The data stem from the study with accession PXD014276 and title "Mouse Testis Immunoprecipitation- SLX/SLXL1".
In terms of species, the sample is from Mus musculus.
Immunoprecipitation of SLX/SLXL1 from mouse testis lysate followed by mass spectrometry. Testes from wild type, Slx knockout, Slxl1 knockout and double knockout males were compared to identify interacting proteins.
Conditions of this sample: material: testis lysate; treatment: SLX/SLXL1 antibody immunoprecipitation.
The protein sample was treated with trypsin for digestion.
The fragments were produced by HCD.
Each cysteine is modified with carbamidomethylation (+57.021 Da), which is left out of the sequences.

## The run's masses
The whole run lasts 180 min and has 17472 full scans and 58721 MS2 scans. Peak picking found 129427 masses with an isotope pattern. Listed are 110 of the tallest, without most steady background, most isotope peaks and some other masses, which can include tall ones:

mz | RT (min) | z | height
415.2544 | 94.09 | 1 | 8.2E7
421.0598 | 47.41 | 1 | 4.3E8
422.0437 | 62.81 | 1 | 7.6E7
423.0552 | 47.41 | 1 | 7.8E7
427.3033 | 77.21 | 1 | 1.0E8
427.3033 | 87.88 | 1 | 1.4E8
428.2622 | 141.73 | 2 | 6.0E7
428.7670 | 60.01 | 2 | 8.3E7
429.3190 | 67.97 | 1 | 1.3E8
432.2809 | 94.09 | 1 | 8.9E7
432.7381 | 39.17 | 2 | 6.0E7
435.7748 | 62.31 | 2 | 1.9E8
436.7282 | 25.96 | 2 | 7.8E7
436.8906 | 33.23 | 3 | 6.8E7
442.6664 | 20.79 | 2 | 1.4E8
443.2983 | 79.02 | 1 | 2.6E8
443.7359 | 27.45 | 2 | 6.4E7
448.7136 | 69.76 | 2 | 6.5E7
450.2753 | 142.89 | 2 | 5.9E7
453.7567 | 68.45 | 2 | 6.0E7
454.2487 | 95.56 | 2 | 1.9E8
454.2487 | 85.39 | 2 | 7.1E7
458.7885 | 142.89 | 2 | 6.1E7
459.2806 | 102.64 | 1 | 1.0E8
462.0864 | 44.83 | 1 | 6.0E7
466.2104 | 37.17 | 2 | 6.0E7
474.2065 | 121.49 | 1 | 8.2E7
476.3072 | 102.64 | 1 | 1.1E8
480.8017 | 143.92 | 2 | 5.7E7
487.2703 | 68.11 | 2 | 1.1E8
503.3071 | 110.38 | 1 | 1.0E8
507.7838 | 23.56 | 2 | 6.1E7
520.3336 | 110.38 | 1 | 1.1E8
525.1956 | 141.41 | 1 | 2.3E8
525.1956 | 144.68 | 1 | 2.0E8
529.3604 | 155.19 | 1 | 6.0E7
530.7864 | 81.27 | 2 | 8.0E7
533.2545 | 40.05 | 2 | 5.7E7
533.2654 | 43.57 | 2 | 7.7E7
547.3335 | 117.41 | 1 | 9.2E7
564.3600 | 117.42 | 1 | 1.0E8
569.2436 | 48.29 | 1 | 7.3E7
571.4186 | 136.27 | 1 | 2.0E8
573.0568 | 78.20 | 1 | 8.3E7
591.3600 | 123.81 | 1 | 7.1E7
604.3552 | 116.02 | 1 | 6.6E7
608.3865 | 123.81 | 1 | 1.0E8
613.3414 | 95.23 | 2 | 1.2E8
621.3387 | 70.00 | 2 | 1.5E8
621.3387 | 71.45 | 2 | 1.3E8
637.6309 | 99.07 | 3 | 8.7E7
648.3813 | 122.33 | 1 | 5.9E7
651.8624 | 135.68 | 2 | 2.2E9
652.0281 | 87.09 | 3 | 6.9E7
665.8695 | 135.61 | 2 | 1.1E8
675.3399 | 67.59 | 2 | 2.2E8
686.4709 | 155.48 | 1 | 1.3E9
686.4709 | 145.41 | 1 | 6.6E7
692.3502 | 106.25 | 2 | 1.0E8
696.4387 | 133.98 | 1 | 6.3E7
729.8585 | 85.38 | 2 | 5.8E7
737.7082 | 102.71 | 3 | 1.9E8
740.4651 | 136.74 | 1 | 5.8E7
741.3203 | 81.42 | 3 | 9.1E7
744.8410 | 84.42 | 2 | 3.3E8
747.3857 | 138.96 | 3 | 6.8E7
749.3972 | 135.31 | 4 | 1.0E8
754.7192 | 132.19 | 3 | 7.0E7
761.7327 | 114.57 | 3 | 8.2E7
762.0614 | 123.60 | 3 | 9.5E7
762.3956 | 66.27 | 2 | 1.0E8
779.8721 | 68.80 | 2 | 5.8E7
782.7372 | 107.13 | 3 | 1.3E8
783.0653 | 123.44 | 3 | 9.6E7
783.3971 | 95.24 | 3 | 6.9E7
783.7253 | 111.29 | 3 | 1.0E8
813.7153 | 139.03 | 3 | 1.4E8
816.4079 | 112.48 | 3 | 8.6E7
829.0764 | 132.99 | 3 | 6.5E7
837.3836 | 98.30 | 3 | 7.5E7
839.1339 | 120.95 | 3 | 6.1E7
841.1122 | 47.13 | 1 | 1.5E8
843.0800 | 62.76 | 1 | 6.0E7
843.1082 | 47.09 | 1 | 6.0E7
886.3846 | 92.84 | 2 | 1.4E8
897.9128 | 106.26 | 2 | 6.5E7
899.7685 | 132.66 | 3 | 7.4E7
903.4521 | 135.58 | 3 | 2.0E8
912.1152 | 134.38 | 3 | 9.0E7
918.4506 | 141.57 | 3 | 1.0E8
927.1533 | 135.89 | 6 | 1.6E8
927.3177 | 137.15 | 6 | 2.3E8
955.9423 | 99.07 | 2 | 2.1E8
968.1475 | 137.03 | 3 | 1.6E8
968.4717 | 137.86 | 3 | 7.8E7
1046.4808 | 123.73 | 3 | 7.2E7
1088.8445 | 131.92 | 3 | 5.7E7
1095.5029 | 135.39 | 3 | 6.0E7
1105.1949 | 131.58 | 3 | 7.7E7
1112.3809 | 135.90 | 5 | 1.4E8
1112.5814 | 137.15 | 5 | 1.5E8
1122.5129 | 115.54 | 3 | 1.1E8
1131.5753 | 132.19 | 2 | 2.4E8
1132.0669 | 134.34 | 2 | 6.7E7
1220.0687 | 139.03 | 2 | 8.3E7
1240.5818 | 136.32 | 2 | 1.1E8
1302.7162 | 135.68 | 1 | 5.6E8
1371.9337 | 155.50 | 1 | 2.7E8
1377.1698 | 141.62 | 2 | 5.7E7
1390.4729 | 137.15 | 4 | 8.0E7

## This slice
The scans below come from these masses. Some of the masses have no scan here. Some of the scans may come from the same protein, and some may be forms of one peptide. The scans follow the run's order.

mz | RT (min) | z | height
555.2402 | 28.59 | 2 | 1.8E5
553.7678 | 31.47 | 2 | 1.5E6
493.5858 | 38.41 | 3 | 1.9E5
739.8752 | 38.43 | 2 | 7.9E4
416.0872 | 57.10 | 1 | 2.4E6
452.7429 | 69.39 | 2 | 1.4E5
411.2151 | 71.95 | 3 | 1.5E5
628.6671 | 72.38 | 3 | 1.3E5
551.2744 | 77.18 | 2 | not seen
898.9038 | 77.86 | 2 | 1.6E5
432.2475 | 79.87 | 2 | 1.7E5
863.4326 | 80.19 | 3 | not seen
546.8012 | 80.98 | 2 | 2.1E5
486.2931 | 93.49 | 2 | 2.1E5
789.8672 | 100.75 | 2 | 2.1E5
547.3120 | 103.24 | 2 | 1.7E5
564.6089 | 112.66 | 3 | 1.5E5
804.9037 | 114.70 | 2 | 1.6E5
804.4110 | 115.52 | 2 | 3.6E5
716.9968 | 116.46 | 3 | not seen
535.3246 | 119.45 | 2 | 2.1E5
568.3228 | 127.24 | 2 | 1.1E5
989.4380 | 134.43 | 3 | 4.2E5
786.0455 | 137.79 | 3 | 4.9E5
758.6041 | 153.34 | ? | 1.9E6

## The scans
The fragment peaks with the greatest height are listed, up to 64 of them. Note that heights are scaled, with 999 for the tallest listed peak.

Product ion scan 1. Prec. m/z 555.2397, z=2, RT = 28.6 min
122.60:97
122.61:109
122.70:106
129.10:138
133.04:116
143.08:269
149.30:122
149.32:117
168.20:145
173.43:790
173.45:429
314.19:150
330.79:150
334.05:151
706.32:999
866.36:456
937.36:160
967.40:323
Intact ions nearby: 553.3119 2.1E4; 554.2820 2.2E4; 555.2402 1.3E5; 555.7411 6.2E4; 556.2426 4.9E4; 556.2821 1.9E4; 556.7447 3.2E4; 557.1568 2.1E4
Candidates:
#1 AATCGDNCIK (prob. 90%)
Matched peaks:
706.32 y6
866.36 y7
967.40 y8
143.08 b2
129.10 y1-H2O
133.04 imm C(cam)

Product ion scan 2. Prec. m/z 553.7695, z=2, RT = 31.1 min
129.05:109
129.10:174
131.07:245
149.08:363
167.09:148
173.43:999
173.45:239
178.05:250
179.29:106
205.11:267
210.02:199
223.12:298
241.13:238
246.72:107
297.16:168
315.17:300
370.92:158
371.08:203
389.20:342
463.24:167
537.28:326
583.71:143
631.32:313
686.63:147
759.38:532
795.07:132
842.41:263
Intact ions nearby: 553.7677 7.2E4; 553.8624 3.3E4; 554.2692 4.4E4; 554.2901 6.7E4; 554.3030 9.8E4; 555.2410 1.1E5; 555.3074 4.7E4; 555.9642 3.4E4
Candidates: not identified

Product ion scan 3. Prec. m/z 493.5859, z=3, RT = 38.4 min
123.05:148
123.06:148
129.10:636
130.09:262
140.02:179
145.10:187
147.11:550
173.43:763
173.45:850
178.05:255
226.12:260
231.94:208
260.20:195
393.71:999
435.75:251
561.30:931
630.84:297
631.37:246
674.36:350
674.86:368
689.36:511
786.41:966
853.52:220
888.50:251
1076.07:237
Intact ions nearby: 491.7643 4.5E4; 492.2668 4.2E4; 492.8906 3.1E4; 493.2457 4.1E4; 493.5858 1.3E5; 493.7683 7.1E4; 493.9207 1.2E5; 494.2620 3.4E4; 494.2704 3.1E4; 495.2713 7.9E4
Candidates:
#1 MSEKDEKEEILK (prob. 99%)
Matched peaks:
147.11 y1
260.20 y2
631.37 y5
888.50 y7
630.84 y10 2+
674.36 y11 2+
129.10 y1-H2O
130.09 y1-NH3
435.75 y7-H2O 2+
674.86 y11 2+ M+1

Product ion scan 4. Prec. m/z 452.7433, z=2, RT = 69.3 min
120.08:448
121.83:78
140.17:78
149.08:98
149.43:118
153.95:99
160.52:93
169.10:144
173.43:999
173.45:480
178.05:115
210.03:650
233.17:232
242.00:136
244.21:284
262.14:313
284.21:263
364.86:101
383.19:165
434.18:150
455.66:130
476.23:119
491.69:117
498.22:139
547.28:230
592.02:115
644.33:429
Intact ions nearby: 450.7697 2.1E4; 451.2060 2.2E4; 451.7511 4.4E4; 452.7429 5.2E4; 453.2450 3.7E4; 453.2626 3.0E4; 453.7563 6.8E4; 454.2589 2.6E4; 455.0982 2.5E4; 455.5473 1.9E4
Candidates:
#1 LFPAVDDK (prob. 99%)
Matched peaks:
262.14 y2
476.23 y4
547.28 y5
644.33 y6
233.17 a2
383.19 int PAVD
498.22 int PAVDD
120.08 imm F

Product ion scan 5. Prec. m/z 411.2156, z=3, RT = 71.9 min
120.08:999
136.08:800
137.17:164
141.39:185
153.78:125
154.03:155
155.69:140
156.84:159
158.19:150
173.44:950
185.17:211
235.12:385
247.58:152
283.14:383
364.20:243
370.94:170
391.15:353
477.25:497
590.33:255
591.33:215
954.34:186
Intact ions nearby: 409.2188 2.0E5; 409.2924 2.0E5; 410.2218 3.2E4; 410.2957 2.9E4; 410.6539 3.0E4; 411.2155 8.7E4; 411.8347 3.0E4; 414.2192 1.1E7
Candidates:
#1 FYPPHILCGK (prob. 80%)
Matched peaks:
477.25 y4
590.33 y5
364.20 y6 2+
283.14 a2
235.12 int PH
120.08 imm F
136.08 imm Y

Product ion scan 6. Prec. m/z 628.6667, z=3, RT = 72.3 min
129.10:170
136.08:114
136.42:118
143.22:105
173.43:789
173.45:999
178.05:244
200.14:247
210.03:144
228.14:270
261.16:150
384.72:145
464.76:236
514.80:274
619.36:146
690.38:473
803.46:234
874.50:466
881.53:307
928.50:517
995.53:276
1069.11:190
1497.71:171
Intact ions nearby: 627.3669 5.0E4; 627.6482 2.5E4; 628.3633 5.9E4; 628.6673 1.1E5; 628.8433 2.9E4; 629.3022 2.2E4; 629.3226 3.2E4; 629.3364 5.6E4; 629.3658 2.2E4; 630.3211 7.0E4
Candidates:
#1 DHKDNLTSVALSQTLNK (prob. 90%)
Matched peaks:
261.16 y2
690.38 y6
803.46 y7
874.50 y8
129.10 y1-H2O

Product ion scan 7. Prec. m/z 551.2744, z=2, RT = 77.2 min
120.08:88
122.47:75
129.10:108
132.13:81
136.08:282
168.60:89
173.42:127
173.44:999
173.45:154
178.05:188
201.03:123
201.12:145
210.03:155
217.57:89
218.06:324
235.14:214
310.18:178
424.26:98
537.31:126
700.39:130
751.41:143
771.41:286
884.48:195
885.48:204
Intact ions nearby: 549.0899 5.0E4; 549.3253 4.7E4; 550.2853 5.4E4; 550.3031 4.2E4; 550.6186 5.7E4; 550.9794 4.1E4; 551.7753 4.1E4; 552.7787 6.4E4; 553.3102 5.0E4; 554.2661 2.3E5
Candidates:
#1 GCISFVQYK (prob. 99%)
Matched peaks:
310.18 y2
537.31 y4
771.41 y6
884.48 y7
218.06 b2
129.10 y1-H2O
120.08 imm F
136.08 imm Y

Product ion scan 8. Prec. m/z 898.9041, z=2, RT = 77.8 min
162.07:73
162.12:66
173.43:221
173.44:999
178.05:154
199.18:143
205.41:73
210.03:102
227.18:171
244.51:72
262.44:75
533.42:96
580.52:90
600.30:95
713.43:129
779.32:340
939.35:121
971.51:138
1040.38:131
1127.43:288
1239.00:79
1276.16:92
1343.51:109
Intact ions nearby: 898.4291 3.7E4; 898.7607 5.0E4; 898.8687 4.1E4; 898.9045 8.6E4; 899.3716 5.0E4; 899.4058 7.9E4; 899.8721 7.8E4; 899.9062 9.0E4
Candidates:
#1 ILLNSESTCPMCSER (prob. 90%)
Matched peaks:
779.32 y6
939.35 y7
1040.38 y8
1127.43 y9
1343.51 y11
227.18 b2
199.18 a2

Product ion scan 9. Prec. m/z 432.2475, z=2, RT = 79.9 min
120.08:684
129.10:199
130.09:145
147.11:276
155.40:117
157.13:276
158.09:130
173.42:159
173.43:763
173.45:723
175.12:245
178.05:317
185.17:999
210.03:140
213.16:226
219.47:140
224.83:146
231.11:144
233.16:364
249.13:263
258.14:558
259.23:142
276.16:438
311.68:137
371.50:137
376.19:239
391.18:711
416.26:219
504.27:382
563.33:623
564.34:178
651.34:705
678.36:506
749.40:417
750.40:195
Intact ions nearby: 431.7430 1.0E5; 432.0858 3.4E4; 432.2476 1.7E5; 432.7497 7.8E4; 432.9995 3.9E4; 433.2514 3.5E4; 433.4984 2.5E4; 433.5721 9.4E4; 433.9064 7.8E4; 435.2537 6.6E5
Candidates:
#1 LVFIDEK (prob. 99%)
Matched peaks:
147.11 y1
276.16 y2
391.18 y3
504.27 y4
651.34 y5
750.40 y6
213.16 b2
129.10 y1-H2O
130.09 y1-NH3
258.14 y2-H2O
185.17 a2
376.19 int FID
120.08 imm F

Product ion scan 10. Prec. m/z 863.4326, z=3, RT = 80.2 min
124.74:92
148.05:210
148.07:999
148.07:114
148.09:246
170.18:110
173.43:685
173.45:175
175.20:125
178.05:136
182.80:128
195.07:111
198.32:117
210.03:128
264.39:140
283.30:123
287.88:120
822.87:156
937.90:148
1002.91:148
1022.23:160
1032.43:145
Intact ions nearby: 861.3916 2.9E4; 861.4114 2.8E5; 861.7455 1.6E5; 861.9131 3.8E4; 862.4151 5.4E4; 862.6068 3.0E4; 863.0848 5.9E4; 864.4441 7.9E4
Candidates: no confident match

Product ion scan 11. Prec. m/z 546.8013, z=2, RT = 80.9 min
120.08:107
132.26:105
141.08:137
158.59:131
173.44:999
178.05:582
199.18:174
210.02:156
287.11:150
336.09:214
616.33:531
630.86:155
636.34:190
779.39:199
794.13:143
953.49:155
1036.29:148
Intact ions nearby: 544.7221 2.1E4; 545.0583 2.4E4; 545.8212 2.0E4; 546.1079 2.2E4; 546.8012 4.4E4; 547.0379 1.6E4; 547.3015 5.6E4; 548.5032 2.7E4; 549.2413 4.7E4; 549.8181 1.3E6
Candidates:
#1 LSLYPGDTVK (prob. 60%)
Matched peaks:
616.33 y6
779.39 y7

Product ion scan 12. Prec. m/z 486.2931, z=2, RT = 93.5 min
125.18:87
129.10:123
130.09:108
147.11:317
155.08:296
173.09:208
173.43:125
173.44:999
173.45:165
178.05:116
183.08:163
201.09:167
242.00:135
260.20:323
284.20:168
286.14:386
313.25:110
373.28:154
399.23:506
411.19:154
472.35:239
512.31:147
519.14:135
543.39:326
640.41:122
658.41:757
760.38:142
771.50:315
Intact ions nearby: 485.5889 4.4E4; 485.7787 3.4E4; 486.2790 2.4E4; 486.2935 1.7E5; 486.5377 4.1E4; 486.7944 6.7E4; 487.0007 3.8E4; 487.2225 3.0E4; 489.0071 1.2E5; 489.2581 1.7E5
Candidates:
#1 EALDAVLIK (prob. 99%)
Matched peaks:
147.11 y1
260.20 y2
373.28 y3
472.35 y4
543.39 y5
658.41 y6
771.50 y7
201.09 b2
129.10 y1-H2O
130.09 y1-NH3
640.41 y6-H2O
183.08 b2-H2O
411.19 b4-H2O
173.09 a2
284.20 int AVL
286.14 int DAV

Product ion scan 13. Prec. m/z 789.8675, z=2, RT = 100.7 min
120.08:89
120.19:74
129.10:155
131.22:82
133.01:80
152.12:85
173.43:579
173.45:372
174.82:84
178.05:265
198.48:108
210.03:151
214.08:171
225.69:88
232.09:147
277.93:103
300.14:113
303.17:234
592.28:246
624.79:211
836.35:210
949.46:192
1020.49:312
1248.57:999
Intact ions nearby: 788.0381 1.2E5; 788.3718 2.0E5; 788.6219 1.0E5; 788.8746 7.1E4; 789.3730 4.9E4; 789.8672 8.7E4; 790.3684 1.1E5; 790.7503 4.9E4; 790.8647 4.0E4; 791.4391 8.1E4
Candidates:
#1 SSGVPMALEDIGSCR (prob. 90%)
Matched peaks:
592.28 y5
836.35 y7
949.46 y8
1020.49 y9
1248.57 y11
624.79 y11 2+
232.09 b3
214.08 b3-H2O
300.14 int PMA

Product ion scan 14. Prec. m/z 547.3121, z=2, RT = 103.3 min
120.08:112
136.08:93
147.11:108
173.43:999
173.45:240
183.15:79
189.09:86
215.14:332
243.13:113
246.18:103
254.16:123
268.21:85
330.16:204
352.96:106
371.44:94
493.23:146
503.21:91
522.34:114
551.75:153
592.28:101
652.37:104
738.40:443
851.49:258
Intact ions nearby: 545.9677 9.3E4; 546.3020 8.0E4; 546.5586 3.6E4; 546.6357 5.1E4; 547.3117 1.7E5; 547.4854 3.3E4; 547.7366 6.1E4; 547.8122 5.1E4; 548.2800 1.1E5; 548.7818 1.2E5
Candidates:
#1 ELLSELYVK (prob. 99%)
Matched peaks:
147.11 y1
246.18 y2
522.34 y4
738.40 y6
851.49 y7
243.13 b2
215.14 a2
330.16 int LSE
136.08 imm Y

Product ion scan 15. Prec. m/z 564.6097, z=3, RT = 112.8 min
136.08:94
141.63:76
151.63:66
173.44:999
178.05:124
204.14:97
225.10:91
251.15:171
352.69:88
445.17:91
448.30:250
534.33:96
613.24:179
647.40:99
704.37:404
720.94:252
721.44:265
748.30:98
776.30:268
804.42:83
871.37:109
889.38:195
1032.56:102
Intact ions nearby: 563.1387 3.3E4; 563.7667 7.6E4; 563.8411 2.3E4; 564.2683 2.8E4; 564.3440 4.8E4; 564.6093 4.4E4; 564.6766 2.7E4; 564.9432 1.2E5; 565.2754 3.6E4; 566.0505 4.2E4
Candidates:
#1 SHSWDYLVPMSELK (prob. 90%)
Matched peaks:
704.37 y6
352.69 y6 2+
225.10 b2
613.24 b5
776.30 b6
889.38 b7
871.37 b7-H2O
748.30 a6
445.17 int PMSE
136.08 imm Y

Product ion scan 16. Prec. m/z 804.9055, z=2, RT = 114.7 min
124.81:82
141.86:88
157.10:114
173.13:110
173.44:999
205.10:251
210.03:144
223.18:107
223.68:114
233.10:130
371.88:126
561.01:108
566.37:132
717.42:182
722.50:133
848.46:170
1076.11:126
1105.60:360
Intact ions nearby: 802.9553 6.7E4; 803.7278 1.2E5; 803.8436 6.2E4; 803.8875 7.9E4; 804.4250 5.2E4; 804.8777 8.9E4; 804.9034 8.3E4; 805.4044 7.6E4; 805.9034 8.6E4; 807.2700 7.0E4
Candidates:
#1 TMGDVGTVMSLEQIK (prob. 90%)
Matched peaks:
717.42 y6
848.46 y7
1105.60 y10
233.10 b2
205.10 a2

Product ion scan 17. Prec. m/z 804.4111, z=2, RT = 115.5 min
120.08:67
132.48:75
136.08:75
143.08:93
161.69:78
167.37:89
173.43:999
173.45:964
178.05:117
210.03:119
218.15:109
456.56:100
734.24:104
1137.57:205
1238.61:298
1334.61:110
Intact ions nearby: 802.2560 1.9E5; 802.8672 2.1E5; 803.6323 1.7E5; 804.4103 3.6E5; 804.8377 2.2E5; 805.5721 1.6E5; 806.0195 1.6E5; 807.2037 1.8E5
Candidates:
#1 AAVQTTCDLMSLVAK (prob. 90%)
Matched peaks:
218.15 y2
1137.57 y10
1238.61 y11
143.08 b2

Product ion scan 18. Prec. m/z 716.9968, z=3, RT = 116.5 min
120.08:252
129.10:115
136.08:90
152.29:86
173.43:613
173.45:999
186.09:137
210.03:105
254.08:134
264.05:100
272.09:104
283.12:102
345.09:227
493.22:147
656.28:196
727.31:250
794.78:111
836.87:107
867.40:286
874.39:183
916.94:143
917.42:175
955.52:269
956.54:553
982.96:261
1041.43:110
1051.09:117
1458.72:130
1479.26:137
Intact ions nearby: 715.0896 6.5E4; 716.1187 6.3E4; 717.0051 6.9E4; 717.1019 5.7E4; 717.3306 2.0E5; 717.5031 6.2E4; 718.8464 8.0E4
Candidates:
#1 ANMVWRPDTGFFAYTCGR (prob. 90%)
Matched peaks:
493.22 y4
656.28 y5
727.31 y6
874.39 y7
867.40 y14 2+
916.94 y15 2+
186.09 b2
120.08 imm F
136.08 imm Y

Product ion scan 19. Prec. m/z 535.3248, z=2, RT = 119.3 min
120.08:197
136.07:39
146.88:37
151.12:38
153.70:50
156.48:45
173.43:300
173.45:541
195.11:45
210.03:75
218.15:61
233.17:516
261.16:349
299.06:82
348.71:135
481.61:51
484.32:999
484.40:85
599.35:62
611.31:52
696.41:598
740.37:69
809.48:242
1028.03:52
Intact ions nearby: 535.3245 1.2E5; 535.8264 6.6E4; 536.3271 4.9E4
Candidates:
#1 LFLPDPVLR (prob. 99%)
Matched peaks:
484.32 y4
599.35 y5
696.41 y6
348.71 y6 2+
809.48 y7
261.16 b2
233.17 a2
120.08 imm F

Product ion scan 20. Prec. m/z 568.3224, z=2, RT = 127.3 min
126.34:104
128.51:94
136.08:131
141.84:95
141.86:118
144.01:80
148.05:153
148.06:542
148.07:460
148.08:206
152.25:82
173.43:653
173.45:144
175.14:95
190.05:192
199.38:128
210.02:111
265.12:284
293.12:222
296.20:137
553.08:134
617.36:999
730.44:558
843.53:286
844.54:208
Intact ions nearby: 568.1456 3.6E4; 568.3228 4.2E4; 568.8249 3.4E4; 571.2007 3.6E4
Candidates:
#1 EYLISLLER (prob. 90%)
Matched peaks:
617.36 y5
730.44 y6
843.53 y7
293.12 b2
265.12 a2
136.08 imm Y

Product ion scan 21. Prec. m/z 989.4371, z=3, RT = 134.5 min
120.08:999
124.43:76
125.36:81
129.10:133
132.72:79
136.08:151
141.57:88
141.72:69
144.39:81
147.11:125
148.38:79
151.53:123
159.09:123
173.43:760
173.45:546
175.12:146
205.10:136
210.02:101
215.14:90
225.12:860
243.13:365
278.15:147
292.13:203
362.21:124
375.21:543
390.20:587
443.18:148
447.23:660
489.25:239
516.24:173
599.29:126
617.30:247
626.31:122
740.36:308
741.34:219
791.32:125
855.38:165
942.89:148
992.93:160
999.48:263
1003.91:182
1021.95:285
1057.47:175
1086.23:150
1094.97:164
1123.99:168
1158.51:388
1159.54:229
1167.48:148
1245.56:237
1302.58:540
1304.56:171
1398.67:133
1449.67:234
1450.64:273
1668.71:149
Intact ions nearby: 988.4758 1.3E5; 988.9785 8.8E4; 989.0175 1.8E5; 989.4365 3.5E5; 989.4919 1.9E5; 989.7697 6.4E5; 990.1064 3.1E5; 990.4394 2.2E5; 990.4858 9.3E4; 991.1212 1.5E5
Candidates:
#1 (+42.01)-SLFGSTSGFGTGGTSMFGSTTTDNHNPMK (prob. 99%)
Matched peaks:
147.11 y1
278.15 y2
375.21 y3
489.25 y4
626.31 y5
740.36 y6
855.38 y7
1057.47 y9
1158.51 y10
1245.56 y11
1302.58 y12
1449.67 y13
243.13 b2
390.20 b3
447.23 b4
129.10 y1-H2O
225.12 b2-H2O
516.24 b5-H2O
617.30 b6-H2O
215.14 a2
362.21 a3
205.10 int FG
292.13 int FGS
120.08 imm F

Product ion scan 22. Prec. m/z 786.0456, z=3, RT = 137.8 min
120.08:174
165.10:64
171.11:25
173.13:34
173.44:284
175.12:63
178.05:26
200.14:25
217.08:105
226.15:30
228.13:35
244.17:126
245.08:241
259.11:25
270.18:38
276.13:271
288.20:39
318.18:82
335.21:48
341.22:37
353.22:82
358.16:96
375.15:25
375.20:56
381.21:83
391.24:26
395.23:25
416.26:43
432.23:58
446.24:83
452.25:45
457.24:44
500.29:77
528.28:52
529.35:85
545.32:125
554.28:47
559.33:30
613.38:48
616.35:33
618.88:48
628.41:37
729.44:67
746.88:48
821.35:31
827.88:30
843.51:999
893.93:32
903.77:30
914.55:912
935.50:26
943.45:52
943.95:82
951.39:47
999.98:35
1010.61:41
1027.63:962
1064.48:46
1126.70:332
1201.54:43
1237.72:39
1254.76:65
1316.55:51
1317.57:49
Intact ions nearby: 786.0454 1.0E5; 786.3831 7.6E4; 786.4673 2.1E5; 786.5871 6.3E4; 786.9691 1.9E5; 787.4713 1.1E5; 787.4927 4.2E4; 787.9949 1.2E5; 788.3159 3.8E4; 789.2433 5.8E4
Candidates:
#1 DELLTNQLIDHLMGESDGMPK (prob. 90%)
Matched peaks:
244.17 y2
375.20 y3
432.23 y4
951.39 y9
1064.48 y10
1201.54 y11
1316.55 y12
943.45 y17 2+
999.98 y18 2+
245.08 b2
358.16 b3
226.15 y2-H2O
554.28 b5-H2O
217.08 a2

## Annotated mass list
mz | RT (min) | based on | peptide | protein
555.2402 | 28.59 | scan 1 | AATCGDNCIK | Wdr19
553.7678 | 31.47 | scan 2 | not assigned | -
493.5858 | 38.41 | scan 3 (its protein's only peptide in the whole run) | MSEKDEKEEILK | Cetn4 (rests on one peptide)
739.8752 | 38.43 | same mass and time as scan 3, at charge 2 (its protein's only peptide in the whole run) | MSEKDEKEEILK | Cetn4 (rests on one peptide)
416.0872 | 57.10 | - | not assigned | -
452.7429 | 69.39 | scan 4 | LFPAVDDK | Wdr19
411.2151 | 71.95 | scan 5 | FYPPHILCGK (uncertain) | Tsga8, if the peptide is right
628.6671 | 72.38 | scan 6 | DHKDNLTSVALSQTLNK | Wdr19
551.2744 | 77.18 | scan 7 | GCISFVQYK | Efcab10
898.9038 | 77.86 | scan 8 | ILLNSESTCPMCSER | Wdr19
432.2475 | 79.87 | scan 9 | LVFIDEK | Wdr19 (or a close relative)
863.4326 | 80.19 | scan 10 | not assigned | -
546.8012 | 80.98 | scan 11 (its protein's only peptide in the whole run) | LSLYPGDTVK (uncertain) | Ptpn13, if the peptide is right (rests on one peptide)
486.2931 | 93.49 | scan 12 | EALDAVLIK | Phka1
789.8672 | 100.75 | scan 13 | SSGVPMALEDIGSCR | Wdr90
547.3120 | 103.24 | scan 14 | ELLSELYVK | Phka1
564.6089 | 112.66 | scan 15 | SHSWDYLVPMSELK | Allc
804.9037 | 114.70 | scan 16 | TMGDVGTVMSLEQIK | Wdr19
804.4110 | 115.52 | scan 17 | AAVQTTCDLMSLVAK | Phka1
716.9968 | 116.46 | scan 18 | ANMVWRPDTGFFAYTCGR | Wdr90
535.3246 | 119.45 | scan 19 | LFLPDPVLR | Wdr90
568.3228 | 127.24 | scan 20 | EYLISLLER | Efcab10
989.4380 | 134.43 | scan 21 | (+42.01)-SLFGSTSGFGTGGTSMFGSTTTDNHNPMK | Rae1
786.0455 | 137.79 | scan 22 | DELLTNQLIDHLMGESDGMPK | Wdr19
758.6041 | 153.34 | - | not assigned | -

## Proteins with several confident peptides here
- Scans 1, 4, 6, 8, 9, 16 and 22: 7 peptides of WD repeat-containing protein 19 (Wdr19, Q3UGF1). These scans cover residues 273-299, 468-475, 529-535, 700-714, 1067-1087 and 1306-1320 of its 1341 residues. 1 of the peptides could also come from a close relative.
- Scans 7 and 20: 2 peptides of EF-hand calcium-binding domain-containing protein 10 (Efcab10, Q9D581). These scans cover residues 41-49 and 82-90 of its 132 residues.
- Scans 12, 14 and 17: 3 peptides of Phosphorylase b kinase regulatory subunit alpha, skeletal muscle isoform (Phka1, P18826). These scans cover residues 353-361, 692-706 and 809-817 of its 1241 residues.
- Scans 13, 18 and 19: 3 peptides of WD repeat-containing protein 90 (Wdr90, Q6ZPG2). These scans cover residues 399-422 and 1246-1263 of its 1874 residues.